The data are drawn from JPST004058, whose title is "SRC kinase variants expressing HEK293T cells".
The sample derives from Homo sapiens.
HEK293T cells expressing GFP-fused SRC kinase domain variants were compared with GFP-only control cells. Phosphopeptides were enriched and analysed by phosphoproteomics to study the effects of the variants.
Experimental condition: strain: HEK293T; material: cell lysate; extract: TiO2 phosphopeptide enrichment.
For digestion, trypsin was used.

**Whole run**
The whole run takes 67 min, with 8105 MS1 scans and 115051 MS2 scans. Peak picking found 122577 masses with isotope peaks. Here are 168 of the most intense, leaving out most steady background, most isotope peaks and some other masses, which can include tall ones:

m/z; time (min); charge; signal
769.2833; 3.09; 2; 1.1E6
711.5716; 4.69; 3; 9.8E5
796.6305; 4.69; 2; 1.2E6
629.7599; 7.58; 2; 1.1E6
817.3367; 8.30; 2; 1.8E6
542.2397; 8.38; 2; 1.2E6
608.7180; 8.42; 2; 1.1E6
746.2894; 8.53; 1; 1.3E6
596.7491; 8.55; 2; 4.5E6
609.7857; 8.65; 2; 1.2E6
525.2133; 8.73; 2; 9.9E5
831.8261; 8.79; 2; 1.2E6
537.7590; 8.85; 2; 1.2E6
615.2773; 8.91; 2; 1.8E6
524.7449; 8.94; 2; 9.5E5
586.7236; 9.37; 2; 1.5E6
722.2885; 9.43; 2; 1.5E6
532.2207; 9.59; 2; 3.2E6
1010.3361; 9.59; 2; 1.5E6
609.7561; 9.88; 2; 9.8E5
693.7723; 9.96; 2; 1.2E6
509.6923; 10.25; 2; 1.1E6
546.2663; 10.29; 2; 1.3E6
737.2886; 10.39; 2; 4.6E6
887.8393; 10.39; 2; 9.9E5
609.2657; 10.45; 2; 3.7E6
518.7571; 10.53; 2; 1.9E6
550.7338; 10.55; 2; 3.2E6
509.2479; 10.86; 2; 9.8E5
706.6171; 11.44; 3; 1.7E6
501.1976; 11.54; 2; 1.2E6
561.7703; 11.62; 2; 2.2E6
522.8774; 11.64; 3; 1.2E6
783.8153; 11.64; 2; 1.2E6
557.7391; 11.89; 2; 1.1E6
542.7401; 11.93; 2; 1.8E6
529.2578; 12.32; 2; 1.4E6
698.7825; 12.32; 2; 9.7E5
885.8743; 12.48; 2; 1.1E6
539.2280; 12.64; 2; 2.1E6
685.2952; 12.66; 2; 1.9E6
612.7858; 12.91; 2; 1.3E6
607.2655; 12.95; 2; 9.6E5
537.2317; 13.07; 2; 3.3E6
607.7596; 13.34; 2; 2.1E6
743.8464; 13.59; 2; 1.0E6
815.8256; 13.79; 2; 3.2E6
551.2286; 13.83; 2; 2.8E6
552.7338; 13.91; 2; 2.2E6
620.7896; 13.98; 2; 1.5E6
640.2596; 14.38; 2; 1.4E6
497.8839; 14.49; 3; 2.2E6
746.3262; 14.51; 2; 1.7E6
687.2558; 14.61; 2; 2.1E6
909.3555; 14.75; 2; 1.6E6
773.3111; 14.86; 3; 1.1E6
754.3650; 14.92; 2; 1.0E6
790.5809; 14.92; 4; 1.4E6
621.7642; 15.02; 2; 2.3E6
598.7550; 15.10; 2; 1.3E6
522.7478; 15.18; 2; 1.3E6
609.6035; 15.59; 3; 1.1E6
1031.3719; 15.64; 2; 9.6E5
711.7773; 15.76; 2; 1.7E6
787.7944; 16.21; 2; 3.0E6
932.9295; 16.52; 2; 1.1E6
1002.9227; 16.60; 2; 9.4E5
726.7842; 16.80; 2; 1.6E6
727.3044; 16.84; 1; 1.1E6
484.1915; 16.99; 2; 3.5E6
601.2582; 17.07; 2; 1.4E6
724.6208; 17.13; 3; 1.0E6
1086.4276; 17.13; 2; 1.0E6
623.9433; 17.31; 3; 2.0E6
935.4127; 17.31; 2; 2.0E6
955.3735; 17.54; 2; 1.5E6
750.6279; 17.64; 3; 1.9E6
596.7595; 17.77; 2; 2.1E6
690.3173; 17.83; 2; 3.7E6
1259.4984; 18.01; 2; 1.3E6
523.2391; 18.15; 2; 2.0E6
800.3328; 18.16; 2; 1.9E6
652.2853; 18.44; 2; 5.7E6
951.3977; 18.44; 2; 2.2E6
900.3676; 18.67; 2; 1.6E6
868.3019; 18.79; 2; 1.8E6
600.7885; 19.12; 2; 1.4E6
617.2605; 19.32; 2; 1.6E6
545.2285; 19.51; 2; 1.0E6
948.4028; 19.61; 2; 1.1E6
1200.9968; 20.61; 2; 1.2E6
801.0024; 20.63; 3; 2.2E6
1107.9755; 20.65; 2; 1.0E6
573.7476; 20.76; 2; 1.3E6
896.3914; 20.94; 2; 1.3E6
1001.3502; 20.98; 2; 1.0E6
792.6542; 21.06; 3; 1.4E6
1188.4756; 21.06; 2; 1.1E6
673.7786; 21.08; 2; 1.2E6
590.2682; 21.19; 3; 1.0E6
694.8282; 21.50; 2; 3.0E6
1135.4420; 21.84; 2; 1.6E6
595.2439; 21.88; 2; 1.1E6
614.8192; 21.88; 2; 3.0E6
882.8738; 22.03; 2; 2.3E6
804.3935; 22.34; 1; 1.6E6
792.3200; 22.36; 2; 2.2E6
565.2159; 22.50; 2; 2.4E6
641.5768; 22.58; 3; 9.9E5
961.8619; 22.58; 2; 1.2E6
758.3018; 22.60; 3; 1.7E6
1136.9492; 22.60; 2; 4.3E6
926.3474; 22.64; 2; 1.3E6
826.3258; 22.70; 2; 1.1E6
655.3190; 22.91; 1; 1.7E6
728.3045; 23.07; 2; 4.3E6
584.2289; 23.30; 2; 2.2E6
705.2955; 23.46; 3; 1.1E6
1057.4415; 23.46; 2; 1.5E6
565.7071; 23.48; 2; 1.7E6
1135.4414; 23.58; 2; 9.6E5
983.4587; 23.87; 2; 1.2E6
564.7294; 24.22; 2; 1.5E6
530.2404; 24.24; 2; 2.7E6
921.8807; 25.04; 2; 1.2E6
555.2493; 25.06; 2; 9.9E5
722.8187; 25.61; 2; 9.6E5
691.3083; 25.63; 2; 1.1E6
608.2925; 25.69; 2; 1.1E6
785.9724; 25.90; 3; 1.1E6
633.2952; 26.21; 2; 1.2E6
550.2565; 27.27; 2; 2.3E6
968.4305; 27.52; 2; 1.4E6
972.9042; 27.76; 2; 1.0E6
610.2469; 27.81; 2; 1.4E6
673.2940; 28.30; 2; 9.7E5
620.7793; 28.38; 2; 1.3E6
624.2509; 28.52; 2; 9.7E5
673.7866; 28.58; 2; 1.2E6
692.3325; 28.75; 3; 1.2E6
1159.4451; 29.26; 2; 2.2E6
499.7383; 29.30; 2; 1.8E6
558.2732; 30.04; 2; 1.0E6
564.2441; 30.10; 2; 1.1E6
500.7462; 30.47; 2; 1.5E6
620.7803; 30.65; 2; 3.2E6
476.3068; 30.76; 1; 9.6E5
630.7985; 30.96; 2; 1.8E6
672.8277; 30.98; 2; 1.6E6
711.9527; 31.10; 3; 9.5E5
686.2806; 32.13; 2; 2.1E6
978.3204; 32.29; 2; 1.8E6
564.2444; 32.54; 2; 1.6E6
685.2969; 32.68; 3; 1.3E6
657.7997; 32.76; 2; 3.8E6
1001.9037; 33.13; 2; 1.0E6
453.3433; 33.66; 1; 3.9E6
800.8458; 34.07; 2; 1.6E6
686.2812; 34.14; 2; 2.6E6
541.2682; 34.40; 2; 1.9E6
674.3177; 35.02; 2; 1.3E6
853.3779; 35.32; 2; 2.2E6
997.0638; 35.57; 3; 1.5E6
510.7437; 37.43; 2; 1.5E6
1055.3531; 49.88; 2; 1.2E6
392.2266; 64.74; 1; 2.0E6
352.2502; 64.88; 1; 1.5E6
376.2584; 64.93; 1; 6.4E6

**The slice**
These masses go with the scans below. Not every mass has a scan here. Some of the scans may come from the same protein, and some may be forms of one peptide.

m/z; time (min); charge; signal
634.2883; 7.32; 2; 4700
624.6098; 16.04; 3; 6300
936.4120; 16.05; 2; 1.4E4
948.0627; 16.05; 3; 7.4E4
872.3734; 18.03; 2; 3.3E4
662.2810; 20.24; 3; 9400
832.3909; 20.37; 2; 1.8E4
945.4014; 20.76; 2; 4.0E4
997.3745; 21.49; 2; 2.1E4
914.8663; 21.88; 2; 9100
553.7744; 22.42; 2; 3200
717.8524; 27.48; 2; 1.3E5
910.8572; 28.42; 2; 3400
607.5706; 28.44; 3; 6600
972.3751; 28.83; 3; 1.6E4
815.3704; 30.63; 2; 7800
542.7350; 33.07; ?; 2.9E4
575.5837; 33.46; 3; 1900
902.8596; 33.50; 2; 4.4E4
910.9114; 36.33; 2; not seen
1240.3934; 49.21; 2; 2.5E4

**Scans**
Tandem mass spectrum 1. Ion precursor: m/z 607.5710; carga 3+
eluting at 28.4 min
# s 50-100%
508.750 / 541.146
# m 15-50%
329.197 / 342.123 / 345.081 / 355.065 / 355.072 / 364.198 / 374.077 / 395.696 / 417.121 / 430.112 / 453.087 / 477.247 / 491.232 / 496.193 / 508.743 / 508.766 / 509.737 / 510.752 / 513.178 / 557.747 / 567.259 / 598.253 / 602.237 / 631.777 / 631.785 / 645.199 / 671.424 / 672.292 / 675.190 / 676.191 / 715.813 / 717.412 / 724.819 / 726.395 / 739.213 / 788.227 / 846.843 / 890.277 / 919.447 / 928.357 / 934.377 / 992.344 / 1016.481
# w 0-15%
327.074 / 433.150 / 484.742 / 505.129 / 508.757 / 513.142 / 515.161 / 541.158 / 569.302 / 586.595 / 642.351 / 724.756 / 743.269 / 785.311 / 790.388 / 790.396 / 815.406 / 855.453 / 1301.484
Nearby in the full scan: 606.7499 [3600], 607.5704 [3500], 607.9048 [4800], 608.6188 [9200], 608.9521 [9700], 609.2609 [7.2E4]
Peak annotations: 541.146 [b3-H2O], 724.819 [y12²⁺], 345.081 [a2], 395.696 [y7²⁺], 508.743 [y9²⁺], 1016.481 [y9], 557.747 [y10-NH3²⁺], 631.777 [y11²⁺], 329.197 [y3], 715.813 [y12-H2O²⁺], 355.072 [b2-H2O], 790.388 [y7]
Peptide candidates:
#1 EY[Phospho]WMDPEGEM[Oxidation]KPGR, probability 90%
Protein: Activated RNA polymerase II transcriptional coactivator p15 (SUB1, P53999)

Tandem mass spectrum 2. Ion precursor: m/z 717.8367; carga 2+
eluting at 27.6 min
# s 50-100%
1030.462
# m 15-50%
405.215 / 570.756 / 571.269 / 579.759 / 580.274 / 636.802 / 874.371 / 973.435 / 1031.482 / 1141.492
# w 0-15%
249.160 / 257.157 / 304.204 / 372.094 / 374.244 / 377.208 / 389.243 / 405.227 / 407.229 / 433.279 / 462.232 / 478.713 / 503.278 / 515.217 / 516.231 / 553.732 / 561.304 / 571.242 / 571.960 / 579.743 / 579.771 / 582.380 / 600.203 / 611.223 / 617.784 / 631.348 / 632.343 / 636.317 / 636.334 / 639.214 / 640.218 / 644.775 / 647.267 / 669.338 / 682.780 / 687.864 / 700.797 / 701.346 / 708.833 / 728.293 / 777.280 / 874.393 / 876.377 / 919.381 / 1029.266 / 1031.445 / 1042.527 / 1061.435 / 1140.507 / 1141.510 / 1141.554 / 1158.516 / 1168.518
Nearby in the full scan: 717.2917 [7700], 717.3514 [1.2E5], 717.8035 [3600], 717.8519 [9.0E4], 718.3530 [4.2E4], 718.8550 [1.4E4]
Peak annotations: 1030.462 [y9], 874.371 [y7], 570.756 [y10-H2O²⁺], 1141.492 [y10-NH3], 579.759 [y10²⁺], 405.215 [b3], 973.435 [y8], 249.160 [a2], 478.713 [y8-NH3²⁺], 571.242 [y10-NH3²⁺], 1061.435 [b8], 636.317 [y11²⁺], 503.278 [y5], 1141.510 [y10-H2O isotope], 561.304 [b5], 708.833 [precursor-H2O²⁺], 462.232 [b4], 1140.507 [y10-H2O], 600.203 [VY[Phospho]QE internal], 372.094 [Y[Phospho]Q internal], 631.348 [y6], 374.244 [y4], 1158.516 [y10]
Peptide candidates:
#1 YLQGVY[Phospho]QEVGAK, probability 99%
Protein: PWWP domain-containing DNA repair factor 3A (PWWP3A, Q2TAK8)

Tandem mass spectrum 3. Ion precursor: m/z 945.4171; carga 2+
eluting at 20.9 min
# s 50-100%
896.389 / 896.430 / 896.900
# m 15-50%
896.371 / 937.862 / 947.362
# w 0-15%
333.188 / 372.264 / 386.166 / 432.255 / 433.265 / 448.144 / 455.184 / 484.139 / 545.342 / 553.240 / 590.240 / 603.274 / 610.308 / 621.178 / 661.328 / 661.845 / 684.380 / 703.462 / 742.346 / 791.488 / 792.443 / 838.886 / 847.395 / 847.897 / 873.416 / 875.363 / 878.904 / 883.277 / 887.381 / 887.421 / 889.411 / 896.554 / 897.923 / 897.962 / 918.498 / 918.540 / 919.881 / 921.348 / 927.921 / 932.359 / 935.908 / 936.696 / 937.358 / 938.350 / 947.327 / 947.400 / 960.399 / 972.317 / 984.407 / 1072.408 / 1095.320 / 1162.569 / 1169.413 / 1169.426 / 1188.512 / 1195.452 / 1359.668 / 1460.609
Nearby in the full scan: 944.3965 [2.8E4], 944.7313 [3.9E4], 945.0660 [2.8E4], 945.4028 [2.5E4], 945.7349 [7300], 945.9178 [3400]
Peak annotations: 896.430 [precursor-H3PO4²⁺], 333.188 [y3], 545.342 [y5], 918.498 [y9], 386.166 [b4-H3PO4], 484.139 [b4], 1169.413 [b11-H2O], 432.255 [y4], 972.317 [b9]
Peptide candidates:
#1 S[Phospho]SQTSGTNEQSSAIVSAR, probability 30%
#2 SS[Phospho]QTSGTNEQSSAIVSAR, probability 20%
#3 SSQTSGT[Phospho]NEQSSAIVSAR, probability 10%
#4 SSQT[Phospho]SGTNEQSSAIVSAR, probability 10%
The site of the modification is ambiguous.
Protein: General vesicular transport factor p115 (USO1, O60763), if the peptide is right

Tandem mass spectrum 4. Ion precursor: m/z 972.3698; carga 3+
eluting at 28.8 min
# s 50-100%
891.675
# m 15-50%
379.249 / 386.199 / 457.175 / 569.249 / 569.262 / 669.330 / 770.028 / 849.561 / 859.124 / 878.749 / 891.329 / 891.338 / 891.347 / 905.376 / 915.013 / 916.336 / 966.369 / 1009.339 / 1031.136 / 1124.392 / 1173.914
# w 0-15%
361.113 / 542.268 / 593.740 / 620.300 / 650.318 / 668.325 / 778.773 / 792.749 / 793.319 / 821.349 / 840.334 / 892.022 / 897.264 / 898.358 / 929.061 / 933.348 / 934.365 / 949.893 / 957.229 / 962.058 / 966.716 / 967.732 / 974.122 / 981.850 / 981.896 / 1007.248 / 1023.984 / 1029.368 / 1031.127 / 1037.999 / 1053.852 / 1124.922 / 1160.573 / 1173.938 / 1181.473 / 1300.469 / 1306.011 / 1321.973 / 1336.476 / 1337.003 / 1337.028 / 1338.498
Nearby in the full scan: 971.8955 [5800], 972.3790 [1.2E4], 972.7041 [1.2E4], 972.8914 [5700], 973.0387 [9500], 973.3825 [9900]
Peak annotations: 966.369 [precursor-H2O³⁺], 569.262 [b6], 1124.392 [y19²⁺], 1173.914 [y20²⁺], 891.338 [y23³⁺], 916.336 [y15²⁺], 650.318 [b7-H2O], 1181.473 [b12-H2O], 1300.469 [y10], 668.325 [b7], 934.365 [b18²⁺]
Peptide candidates:
#1 GDAPDLVDDGEDESAEHDEY[Phospho]IDGDEK, probability 60%
Protein: Spliceosome-associated protein CWC27 homolog (CWC27, Q6UX04), if the peptide is right

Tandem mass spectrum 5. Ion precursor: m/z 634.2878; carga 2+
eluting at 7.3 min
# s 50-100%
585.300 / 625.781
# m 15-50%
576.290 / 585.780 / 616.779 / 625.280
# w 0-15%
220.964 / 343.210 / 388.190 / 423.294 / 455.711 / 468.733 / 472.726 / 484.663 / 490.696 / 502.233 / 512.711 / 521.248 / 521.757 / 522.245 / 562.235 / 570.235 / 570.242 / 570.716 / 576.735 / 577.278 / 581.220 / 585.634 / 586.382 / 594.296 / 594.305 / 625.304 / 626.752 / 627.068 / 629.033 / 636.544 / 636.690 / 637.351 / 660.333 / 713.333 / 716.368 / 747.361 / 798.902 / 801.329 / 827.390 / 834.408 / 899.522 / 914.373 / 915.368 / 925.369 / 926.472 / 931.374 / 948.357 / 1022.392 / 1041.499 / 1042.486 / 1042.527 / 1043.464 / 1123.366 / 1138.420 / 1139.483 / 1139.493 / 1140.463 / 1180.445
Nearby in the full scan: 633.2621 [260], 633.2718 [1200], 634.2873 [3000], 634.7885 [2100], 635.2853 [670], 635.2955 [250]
Peak annotations: 585.300 [precursor-H3PO4²⁺], 625.781 [precursor-NH3²⁺], 625.280 [precursor-H2O²⁺], 660.333 [y6], 521.248 [y10-H3PO4²⁺], 512.711 [y9-H2O²⁺], 343.210 [y3], 570.242 [y10²⁺], 747.361 [y7], 1041.499 [y10-H3PO4], 472.726 [y9-H3PO4²⁺], 925.369 [b8], 914.373 [y8], 1139.483 [y10], 827.390 [b8-H3PO4]
Peptide candidates:
#1 KPQS[Phospho]SSTEPAR, probability 90%
#2 KPQSS[Phospho]STEPAR, probability 5%
The site of the modification is ambiguous.
Protein: Hepatoma-derived growth factor-related protein 2 (HDGFL2, Q7Z4V5)

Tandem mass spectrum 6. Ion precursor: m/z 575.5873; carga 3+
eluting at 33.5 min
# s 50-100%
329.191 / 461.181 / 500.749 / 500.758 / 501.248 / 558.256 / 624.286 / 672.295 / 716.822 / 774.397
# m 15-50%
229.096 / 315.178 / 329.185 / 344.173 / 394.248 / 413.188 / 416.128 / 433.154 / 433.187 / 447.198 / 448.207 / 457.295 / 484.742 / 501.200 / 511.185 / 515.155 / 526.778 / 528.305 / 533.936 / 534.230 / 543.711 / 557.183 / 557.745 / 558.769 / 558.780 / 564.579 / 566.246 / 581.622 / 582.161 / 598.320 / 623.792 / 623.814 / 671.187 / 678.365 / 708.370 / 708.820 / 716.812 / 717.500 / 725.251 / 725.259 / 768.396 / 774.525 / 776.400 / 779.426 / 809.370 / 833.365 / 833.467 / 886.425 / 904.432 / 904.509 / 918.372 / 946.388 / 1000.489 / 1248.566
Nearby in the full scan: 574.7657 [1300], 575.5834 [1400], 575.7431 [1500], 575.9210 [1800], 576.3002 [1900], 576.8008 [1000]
Peak annotations: 329.191 [y3], 558.256 [y10²⁺], 716.822 [y12²⁺], 500.749 [y9²⁺], 461.181 [b3-H2O], 774.397 [y7], 1000.489 [y9], 623.792 [y11²⁺], 725.259 [b5], 433.154 [WMD internal], 457.295 [y4], 886.425 [y8-NH3]
Peptide candidates:
#1 EYWMDPEGEMKPGR, probability 99%
Protein: Activated RNA polymerase II transcriptional coactivator p15 (SUB1, P53999)

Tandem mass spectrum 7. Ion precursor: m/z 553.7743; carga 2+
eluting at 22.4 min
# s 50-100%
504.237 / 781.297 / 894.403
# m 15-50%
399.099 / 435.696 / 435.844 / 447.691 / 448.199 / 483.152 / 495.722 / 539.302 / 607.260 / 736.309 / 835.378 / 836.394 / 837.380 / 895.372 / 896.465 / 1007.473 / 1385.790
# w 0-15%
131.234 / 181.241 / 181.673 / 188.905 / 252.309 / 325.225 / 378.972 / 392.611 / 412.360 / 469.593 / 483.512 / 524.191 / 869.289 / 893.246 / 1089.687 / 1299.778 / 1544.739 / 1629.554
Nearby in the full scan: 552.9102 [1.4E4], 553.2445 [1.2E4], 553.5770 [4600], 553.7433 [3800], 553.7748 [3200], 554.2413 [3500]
Peak annotations: 781.297 [y5], 894.403 [y6], 504.237 [y7²⁺], 447.691 [y6²⁺], 835.378 [b6], 607.260 [LLY[Phospho]H internal], 1007.473 [y7], 495.722 [y7-NH3²⁺]
Peptide candidates:
#1 VLLY[Phospho]HEPR, probability 95%
Protein: PWWP domain-containing DNA repair factor 3A (PWWP3A, Q2TAK8)

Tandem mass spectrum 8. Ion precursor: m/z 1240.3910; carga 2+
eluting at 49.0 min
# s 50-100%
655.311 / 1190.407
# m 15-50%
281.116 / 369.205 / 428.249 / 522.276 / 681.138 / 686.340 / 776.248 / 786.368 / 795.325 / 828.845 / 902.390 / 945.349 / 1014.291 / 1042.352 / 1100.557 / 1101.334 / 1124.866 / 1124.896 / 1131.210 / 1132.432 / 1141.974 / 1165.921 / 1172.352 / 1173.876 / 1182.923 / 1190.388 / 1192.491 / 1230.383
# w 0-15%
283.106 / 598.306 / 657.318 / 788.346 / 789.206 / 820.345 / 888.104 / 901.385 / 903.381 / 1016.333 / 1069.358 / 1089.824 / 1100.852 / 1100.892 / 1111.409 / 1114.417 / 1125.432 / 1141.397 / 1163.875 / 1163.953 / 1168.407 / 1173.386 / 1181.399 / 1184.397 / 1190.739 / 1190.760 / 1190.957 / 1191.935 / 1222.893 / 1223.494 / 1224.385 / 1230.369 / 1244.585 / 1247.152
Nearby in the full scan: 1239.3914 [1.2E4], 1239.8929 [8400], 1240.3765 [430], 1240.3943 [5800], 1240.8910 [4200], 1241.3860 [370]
Peak annotations: none made
Peptide candidates: not identified

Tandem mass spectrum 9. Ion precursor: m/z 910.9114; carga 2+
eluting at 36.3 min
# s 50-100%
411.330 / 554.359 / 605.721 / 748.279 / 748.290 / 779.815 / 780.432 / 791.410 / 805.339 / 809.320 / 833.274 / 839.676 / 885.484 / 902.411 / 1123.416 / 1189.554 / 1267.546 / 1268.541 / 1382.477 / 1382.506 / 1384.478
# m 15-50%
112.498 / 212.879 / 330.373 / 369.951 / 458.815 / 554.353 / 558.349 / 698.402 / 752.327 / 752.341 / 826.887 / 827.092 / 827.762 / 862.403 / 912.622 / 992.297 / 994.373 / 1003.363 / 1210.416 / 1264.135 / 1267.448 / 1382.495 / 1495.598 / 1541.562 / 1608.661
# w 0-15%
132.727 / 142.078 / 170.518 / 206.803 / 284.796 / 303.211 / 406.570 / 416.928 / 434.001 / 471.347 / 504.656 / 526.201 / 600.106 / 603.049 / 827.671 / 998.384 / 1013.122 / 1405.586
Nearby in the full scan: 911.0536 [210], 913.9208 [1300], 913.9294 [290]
Peak annotations: 1123.416 [y8], 748.290 [y12²⁺], 1382.477 [y11], 605.721 [y9²⁺], 1267.448 [y10], 1608.661 [y13], 698.402 [b7], 554.353 [b5], 994.373 [y7], 1210.416 [y9]
Peptide candidates:
#1 VILLDGSEY[Phospho]TC[Carbamidomethyl]DVEK, probability 99%
Protein: Band 4.1-like protein 3 (EPB41L3, Q9Y2J2)

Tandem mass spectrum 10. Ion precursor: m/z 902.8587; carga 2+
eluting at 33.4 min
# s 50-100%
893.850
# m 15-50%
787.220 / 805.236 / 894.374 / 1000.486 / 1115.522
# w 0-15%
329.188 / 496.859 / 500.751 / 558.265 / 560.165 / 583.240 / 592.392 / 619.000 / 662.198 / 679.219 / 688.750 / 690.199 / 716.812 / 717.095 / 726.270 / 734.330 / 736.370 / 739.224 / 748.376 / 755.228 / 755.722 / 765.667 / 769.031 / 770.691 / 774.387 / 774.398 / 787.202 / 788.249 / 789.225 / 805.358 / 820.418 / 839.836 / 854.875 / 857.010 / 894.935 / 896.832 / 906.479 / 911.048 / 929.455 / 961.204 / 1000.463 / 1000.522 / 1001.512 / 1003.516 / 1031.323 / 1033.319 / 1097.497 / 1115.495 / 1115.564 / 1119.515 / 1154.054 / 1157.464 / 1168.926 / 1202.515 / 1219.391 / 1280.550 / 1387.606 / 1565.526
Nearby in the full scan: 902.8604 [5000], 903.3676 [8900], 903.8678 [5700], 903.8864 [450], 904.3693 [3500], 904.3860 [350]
Compared with scan 1, this peptide measures about 15.99 Da lighter. Shared peaks include that scan's y3. Shifted by that mass, divided by the ion's charge: scan 1's y7 to 774.387, y9 to 1000.486, y9²⁺ to 500.751, y12²⁺ to 716.812.
Peak annotations: 893.850 [precursor-H2O²⁺], 805.236 [b5], 1000.486 [y9], 1115.522 [y10], 787.220 [b5-H2O], 774.387 [y7], 690.199 [b4], 329.188 [y3], 716.812 [y12²⁺], 500.751 [y9²⁺], 1097.497 [y10-H2O], 558.265 [y10²⁺], 1031.323 [b7]
Peptide candidates:
#1 EY[Phospho]WMDPEGEMKPGR, probability 90%
Protein: Activated RNA polymerase II transcriptional coactivator p15 (SUB1, P53999)

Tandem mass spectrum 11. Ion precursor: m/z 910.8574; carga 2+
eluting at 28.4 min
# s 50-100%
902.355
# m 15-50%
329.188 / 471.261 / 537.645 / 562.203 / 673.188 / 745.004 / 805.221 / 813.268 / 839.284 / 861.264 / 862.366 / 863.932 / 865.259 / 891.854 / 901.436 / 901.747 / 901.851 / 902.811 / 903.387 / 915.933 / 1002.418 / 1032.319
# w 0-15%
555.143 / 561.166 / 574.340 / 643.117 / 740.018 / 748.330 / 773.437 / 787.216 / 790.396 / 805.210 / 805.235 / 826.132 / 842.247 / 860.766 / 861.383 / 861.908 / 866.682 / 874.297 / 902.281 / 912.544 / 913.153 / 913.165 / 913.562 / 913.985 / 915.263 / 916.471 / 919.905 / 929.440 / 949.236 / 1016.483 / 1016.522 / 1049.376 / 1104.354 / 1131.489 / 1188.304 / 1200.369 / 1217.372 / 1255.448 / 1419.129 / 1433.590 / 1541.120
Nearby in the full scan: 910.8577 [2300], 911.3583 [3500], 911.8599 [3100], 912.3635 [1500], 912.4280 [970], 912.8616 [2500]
The same neutral mass as scan 1, in a different charge state and at about the same time. Recurring here: that scan's y3, y7 and y9.
Peak annotations: 902.355 [precursor-NH3²⁺], 901.851 [precursor-H2O²⁺], 901.436 [y8-H2O], 329.188 [y3], 805.221 [b5], 1016.483 [y9], 902.281 [b6], 787.216 [b5-H2O], 790.396 [y7], 1217.372 [b9], 1131.489 [y10]
Peptide candidates:
#1 EY[Phospho]WMDPEGEM[Oxidation]KPGR, probability 90%
Protein: Activated RNA polymerase II transcriptional coactivator p15 (SUB1, P53999)

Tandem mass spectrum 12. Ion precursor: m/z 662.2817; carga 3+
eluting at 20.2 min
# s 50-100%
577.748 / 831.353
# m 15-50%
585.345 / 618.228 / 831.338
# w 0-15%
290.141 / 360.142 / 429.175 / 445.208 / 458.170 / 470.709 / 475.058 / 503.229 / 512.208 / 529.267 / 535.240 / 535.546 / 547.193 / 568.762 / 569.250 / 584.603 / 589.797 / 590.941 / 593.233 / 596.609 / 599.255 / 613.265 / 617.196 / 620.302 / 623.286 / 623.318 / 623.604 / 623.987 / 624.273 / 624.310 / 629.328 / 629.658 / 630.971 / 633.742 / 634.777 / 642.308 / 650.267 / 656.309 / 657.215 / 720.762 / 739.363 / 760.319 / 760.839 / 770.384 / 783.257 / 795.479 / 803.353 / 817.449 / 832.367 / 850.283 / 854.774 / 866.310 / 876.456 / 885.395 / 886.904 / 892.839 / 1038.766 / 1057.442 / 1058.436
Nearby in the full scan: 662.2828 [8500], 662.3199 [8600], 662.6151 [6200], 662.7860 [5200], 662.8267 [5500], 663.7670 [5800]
Peak annotations: 831.353 [b7], 577.748 [y10²⁺], 618.228 [y4], 613.265 [y11²⁺], 803.353 [a7], 634.777 [b12²⁺], 547.193 [y3], 1057.442 [y9], 760.319 [b6], 599.255 [b11²⁺]
Peptide candidates:
#1 RSEEEEAPPDGAVAEY[Phospho]R, probability 90%
Protein: Spliceosome-associated protein CWC27 homolog (CWC27, Q6UX04)

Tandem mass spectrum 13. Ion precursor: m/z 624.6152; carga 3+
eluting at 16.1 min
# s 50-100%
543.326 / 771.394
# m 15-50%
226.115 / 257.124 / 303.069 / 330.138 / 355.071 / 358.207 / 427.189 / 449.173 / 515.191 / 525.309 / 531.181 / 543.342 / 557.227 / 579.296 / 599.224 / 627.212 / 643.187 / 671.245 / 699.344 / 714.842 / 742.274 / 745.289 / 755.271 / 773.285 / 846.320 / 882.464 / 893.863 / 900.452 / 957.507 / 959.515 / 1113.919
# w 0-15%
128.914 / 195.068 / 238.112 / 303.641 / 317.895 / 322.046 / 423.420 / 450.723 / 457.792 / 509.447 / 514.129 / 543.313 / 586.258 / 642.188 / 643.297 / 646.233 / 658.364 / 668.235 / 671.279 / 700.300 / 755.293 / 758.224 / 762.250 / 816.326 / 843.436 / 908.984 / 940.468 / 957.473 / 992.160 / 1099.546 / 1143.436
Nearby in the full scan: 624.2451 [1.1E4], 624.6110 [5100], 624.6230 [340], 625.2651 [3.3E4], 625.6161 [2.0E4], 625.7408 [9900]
Peak annotations: 543.326 [y5], 771.394 [y19²⁺], 773.285 [b8], 714.842 [y18²⁺], 755.271 [b8-H2O], 257.124 [GAGA internal], 531.181 [b4], 303.069 [a2], 627.212 [b6-H2O], 745.289 [a8], 900.452 [y10], 843.436 [y9], 450.723 [y10²⁺], 957.473 [y11], 658.364 [y6], 1099.546 [y13], 1143.436 [b14]
Peptide candidates:
#1 SY[Phospho]LSGGAGAAGGGGADPGNKK, probability 85%
#2 S[Phospho]YLSGGAGAAGGGGADPGNKK, probability 15%
The site of the modification is ambiguous.
Protein: Transcriptional repressor protein YY1 (YY1, P25490)

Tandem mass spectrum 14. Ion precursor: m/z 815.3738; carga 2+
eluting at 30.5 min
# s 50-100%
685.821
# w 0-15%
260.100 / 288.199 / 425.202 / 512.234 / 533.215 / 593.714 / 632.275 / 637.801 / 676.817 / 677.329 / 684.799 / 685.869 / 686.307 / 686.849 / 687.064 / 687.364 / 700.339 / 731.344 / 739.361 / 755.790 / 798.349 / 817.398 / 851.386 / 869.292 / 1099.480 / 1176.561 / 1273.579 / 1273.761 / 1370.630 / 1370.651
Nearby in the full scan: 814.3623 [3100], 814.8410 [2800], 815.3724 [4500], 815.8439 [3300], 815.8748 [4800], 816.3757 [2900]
Peak annotations: 685.821 [y11²⁺], 425.202 [PPTE internal], 512.234 [PPTES internal], 1370.630 [y11], 676.817 [y11-H2O²⁺], 1273.579 [y10], 731.344 [y5], 632.275 [y4], 288.199 [y2]
Peptide candidates:
#1 MQPPTESQVTY[Phospho]LR, probability 85%
Protein: Probable ATP-dependent RNA helicase DHX37 (DHX37, Q8IY37)

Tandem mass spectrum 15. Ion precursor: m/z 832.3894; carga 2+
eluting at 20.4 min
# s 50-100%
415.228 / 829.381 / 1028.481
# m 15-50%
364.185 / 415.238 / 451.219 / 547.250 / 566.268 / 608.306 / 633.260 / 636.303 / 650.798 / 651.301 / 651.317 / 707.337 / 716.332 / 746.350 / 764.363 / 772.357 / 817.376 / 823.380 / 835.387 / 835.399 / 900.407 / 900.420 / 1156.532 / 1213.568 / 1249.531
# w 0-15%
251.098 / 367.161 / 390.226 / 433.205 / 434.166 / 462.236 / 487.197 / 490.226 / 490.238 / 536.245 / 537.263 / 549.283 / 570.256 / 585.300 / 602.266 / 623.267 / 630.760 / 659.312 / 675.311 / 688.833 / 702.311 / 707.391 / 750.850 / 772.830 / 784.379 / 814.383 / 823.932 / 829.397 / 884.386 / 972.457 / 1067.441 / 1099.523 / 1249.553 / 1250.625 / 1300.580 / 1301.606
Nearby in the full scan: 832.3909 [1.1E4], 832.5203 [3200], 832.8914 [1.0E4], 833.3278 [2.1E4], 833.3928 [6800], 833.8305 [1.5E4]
Peak annotations: 829.381 [y10], 1028.481 [y13], 415.228 [y4], 651.301 [y17²⁺ isotope], 746.350 [b9-H2O], 707.337 [y18²⁺], 650.798 [y17²⁺], 900.420 [y11], 823.380 [precursor-H2O²⁺], 764.363 [b9], 608.306 [a7], 547.250 [b6-H2O], 451.219 [b4], 636.303 [b7], 1156.532 [y15], 364.185 [b3], 772.357 [y9], 1213.568 [y16], 817.376 [b10-H2O], 835.399 [b10], 1249.553 [b16], 433.205 [b4-H2O], 1300.580 [y17], 490.226 [b5-H2O], 251.098 [b2], 675.311 [b8-H2O], 1099.523 [y14], 570.256 [y15-NH3²⁺]
Peptide candidates:
#1 SYLSGGAGAAGGGGADPGNK, probability 99%
Protein: Transcriptional repressor protein YY1 (YY1, P25490)

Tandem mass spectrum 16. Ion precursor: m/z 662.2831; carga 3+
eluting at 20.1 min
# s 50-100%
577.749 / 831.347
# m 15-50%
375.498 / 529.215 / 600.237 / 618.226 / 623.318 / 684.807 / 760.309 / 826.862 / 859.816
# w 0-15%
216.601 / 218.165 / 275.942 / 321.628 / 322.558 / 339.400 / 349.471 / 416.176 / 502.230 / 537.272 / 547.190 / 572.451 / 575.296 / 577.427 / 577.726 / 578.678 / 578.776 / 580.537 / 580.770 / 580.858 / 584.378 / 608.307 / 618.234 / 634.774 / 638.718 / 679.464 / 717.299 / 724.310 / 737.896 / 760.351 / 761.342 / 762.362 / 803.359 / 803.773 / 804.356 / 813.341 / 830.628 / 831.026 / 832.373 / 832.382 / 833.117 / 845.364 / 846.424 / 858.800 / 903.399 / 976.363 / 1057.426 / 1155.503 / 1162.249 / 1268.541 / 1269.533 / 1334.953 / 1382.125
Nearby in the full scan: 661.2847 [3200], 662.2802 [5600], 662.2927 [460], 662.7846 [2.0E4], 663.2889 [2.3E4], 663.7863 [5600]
Same precursor as scan 12 and at about the same time. Recurring here: scan 12's b6, b7, b12²⁺, y3, y4, y9 and y10²⁺.
Peak annotations: 831.347 [b7], 577.749 [y10²⁺], 529.215 [y9²⁺], 760.309 [b6], 618.226 [y4], 416.176 [b7²⁺], 502.230 [b4], 813.341 [b7-H2O], 634.774 [b12²⁺], 547.190 [y3], 1057.426 [y9], 845.364 [y7], 717.299 [y5], 1268.541 [b12]
Peptide candidates:
#1 RSEEEEAPPDGAVAEY[Phospho]R, probability 99%
Protein: Spliceosome-associated protein CWC27 homolog (CWC27, Q6UX04)

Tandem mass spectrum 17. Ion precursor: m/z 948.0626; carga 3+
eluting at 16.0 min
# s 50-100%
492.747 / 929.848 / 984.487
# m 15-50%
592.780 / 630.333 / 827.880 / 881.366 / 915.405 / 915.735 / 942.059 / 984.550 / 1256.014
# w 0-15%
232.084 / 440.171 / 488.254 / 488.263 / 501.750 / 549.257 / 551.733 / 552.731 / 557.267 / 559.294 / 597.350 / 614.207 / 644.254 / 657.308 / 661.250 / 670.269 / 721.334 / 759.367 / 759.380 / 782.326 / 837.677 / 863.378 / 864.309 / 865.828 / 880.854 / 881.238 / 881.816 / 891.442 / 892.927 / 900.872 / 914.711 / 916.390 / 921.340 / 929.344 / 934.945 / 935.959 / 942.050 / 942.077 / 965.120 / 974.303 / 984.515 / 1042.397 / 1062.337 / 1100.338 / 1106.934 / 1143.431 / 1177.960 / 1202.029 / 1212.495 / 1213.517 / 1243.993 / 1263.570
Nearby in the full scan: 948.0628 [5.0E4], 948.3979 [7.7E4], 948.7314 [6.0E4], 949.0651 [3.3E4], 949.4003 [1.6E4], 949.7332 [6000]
Peak annotations: 984.487 [y10], 492.747 [y10²⁺], 929.848 [b17²⁺], 915.735 [precursor-H3PO4³⁺ isotope], 942.059 [precursor-H2O³⁺], 630.333 [y7], 915.405 [precursor-H3PO4³⁺], 1256.014 [y24²⁺], 592.780 [y12²⁺], 488.254 [y5], 559.294 [y6], 891.442 [y17²⁺], 921.340 [b17-NH3²⁺], 759.380 [y8], 1042.397 [b19²⁺], 934.945 [y18²⁺], 670.269 [PDQEAE internal], 837.677 [y24³⁺], 657.308 [y13²⁺], 974.303 [b9], 721.334 [y14²⁺], 880.854 [b17-H3PO4²⁺], 1212.495 [y23²⁺], 557.267 [y11²⁺], 1106.934 [b20²⁺], 1177.960 [b22²⁺]
Peptide candidates:
#1 TTESGS[Phospho]DSESKPDQEAEPQEAAGAQGR, probability 35%
#2 TTESGSDS[Phospho]ESKPDQEAEPQEAAGAQGR, probability 25%
#3 TTES[Phospho]GSDSESKPDQEAEPQEAAGAQGR, probability 20%
#4 T[Phospho]TESGSDSESKPDQEAEPQEAAGAQGR, probability 10%
The site of the modification is ambiguous.
Protein: Band 4.1-like protein 3 (EPB41L3, Q9Y2J2)

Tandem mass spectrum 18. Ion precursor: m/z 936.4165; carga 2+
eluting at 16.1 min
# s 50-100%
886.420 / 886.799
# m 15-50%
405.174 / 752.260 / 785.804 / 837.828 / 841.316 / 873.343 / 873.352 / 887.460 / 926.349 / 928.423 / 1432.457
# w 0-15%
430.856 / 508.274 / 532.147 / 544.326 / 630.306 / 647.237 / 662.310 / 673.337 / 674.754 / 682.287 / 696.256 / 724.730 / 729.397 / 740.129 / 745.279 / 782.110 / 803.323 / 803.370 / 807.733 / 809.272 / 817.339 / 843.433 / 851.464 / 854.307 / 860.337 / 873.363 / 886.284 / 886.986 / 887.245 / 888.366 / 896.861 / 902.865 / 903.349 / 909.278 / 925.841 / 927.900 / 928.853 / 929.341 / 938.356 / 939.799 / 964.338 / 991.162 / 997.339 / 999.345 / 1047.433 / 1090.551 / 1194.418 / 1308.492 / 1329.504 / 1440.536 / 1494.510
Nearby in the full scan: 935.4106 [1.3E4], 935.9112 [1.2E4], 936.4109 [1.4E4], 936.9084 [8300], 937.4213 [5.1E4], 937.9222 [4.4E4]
Peak annotations: 843.433 [y9], 729.397 [y7], 927.900 [precursor-NH3²⁺], 1329.504 [b16]
Peptide candidates:
#1 S[Phospho]YLSGGAGAAGGGGADPGNKK, probability 40%
#2 SY[Phospho]LSGGAGAAGGGGADPGNKK, probability 10%
#3 SYLS[Phospho]GGAGAAGGGGADPGNKK, probability 5%
The site of the modification is ambiguous.
Protein: Transcriptional repressor protein YY1 (YY1, P25490), if the peptide is right

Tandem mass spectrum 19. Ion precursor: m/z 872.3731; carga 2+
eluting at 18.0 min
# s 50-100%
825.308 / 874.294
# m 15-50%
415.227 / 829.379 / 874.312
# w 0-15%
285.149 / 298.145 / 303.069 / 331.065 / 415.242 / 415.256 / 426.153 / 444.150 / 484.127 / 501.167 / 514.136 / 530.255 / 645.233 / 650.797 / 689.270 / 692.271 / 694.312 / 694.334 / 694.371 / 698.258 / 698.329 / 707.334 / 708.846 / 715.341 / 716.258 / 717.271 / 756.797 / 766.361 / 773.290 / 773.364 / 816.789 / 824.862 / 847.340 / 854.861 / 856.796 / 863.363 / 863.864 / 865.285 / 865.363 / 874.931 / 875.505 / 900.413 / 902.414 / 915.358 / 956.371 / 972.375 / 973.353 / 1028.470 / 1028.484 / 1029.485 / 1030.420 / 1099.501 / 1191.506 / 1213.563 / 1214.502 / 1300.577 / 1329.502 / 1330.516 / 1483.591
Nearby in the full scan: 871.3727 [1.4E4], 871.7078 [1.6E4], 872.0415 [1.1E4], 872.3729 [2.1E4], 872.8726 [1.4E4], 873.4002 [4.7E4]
Relative to scan 15, this peptide measures about 79.97 Da heavier. Recurring here: that scan's y10, y11, y13, y14, y16, y17, y17²⁺ and y18²⁺. Moved by the same mass: that scan's b2 to 331.065, b3 to 444.150, b7 to 716.258, b10 to 915.358, b16 to 1329.502.
Peak annotations: 415.227 [y4], 829.379 [y10], 444.150 [b3], 1028.470 [y13], 716.258 [b7], 900.413 [y11], 707.334 [y18²⁺], 530.255 [y5], 645.233 [b6], 915.358 [b10], 650.797 [y17²⁺], 1300.577 [y17], 863.864 [precursor-NH3²⁺], 715.341 [y8], 1099.501 [y14], 1213.563 [y16], 773.290 [b8], 1214.502 [b15], 1330.516 [b16 isotope], 303.069 [a2], 331.065 [b2], 698.329 [y18-H2O²⁺], 972.375 [b11], 863.363 [precursor-H2O²⁺], 698.258 [b7-H2O], 1483.591 [b18], 1329.502 [b16]
Peptide candidates:
#1 SY[Phospho]LSGGAGAAGGGGADPGNK, probability 98%
Protein: Transcriptional repressor protein YY1 (YY1, P25490)

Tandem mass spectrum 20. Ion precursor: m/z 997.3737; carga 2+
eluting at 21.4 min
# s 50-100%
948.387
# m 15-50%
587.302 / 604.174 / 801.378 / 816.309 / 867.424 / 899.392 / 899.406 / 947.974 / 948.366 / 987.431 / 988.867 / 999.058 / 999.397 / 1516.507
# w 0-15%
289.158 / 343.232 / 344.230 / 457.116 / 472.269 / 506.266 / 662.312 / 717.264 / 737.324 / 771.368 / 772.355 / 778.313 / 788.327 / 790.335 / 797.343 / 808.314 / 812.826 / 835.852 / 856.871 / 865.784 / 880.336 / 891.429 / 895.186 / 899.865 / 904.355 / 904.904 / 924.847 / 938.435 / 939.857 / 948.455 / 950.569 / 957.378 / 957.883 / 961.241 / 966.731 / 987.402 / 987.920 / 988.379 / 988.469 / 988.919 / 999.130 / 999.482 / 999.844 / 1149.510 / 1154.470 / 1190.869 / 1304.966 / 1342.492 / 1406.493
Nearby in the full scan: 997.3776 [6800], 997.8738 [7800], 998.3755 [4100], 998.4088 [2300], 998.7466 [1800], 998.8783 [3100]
Peak annotations: 948.387 [precursor-H3PO4²⁺], 587.302 [y5], 988.867 [precursor-NH3²⁺], 865.784 [b16-H2O²⁺], 988.379 [precursor-H2O²⁺], 472.269 [y4], 343.232 [y3]
Peptide candidates:
#1 GSGGS[Phospho]S[Phospho]GDELREDDEPVK, probability 25%
#2 GS[Phospho]GGS[Phospho]SGDELREDDEPVK, probability 20%
#3 GS[Phospho]GGSS[Phospho]GDELREDDEPVK, probability 15%
The site of the modification is ambiguous.
Protein: Hepatoma-derived growth factor-related protein 2 (HDGFL2, Q7Z4V5), if the peptide is right

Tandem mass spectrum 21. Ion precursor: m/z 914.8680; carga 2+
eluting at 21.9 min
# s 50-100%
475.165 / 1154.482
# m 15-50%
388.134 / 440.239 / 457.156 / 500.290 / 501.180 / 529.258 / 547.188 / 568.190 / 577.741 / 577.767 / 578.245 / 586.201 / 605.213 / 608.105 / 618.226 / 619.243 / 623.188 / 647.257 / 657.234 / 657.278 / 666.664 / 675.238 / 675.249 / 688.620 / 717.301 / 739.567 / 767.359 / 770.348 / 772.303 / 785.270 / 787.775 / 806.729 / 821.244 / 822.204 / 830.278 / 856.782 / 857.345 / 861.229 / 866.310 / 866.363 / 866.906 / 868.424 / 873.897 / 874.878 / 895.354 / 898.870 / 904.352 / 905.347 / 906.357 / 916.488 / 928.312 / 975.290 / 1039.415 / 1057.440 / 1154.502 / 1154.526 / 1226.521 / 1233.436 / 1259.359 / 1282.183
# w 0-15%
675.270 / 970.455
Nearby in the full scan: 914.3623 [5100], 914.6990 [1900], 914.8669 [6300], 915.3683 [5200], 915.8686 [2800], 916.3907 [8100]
Relative to scan 12, the neutral mass is about 156.10 Da lighter. Recurring here: scan 12's y3, y4, y9 and y10²⁺. Shifted by that mass: that scan's b7 to 675.249 (b6 here).
Peak annotations: 1154.482 [y10], 475.165 [b4], 675.249 [b6], 578.245 [y10²⁺ isotope], 577.741 [y10²⁺], 388.134 [EEE internal], 657.234 [b6-H2O], 1057.440 [y9], 586.201 [b5-H2O], 906.357 [precursor-NH3²⁺], 717.301 [y5], 547.188 [y3], 618.226 [y4], 457.156 [b4-H2O], 1039.415 [y9-H2O], 772.303 [b7]
Peptide candidates:
#1 SEEEEAPPDGAVAEY[Phospho]R, probability 90%
Protein: Spliceosome-associated protein CWC27 homolog (CWC27, Q6UX04)

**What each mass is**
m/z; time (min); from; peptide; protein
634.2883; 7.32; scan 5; KPQS[Phospho]SSTEPAR (site uncertain); HDGFL2
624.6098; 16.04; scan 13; SY[Phospho]LSGGAGAAGGGGADPGNKK (site uncertain); YY1
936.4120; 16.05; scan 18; S[Phospho]YLSGGAGAAGGGGADPGNKK (only a guess); YY1, if the peptide is right
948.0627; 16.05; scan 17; TTESGS[Phospho]DSESKPDQEAEPQEAAGAQGR (site uncertain); EPB41L3
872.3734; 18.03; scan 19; SY[Phospho]LSGGAGAAGGGGADPGNK; YY1
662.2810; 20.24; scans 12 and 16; RSEEEEAPPDGAVAEY[Phospho]R; CWC27
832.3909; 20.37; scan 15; SYLSGGAGAAGGGGADPGNK; YY1
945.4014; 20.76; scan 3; S[Phospho]SQTSGTNEQSSAIVSAR (only a guess); USO1, if the peptide is right
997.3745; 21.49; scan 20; GSGGS[Phospho]S[Phospho]GDELREDDEPVK (only a guess); HDGFL2, if the peptide is right
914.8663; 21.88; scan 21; SEEEEAPPDGAVAEY[Phospho]R; CWC27
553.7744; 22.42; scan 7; VLLY[Phospho]HEPR; PWWP3A
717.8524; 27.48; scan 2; YLQGVY[Phospho]QEVGAK; PWWP3A
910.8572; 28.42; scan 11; EY[Phospho]WMDPEGEM[Oxidation]KPGR; SUB1
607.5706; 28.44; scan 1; EY[Phospho]WMDPEGEM[Oxidation]KPGR; SUB1
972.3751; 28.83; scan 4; GDAPDLVDDGEDESAEHDEY[Phospho]IDGDEK (uncertain); CWC27, if the peptide is right
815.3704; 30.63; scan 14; MQPPTESQVTY[Phospho]LR; DHX37
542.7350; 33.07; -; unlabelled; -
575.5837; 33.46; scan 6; EYWMDPEGEMKPGR; SUB1
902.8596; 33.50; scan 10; EY[Phospho]WMDPEGEMKPGR; SUB1
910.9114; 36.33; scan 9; VILLDGSEY[Phospho]TC[Carbamidomethyl]DVEK; EPB41L3
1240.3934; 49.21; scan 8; unlabelled; -

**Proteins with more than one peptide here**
- Scans 2 and 7: 2 peptides of PWWP domain-containing DNA repair factor 3A (PWWP3A, Q2TAK8). These scans cover residues 400-407 and 631-642 of its 710 residues.
- Scans 9 and 17: 2 peptides of Band 4.1-like protein 3 (EPB41L3, Q9Y2J2). These scans cover residues 2-28 and 114-128 of its 1087 residues.
- Scans 12, 16 and 21: 2 peptides of Spliceosome-associated protein CWC27 homolog (CWC27, Q6UX04). These scans cover residues 345-361 of its 472 residues. Scan 4 may belong here too.
- Scans 13, 15 and 19: 2 peptides of Transcriptional repressor protein YY1 (YY1, P25490). These scans cover residues 184-204 of its 414 residues. Scan 18 may belong here too.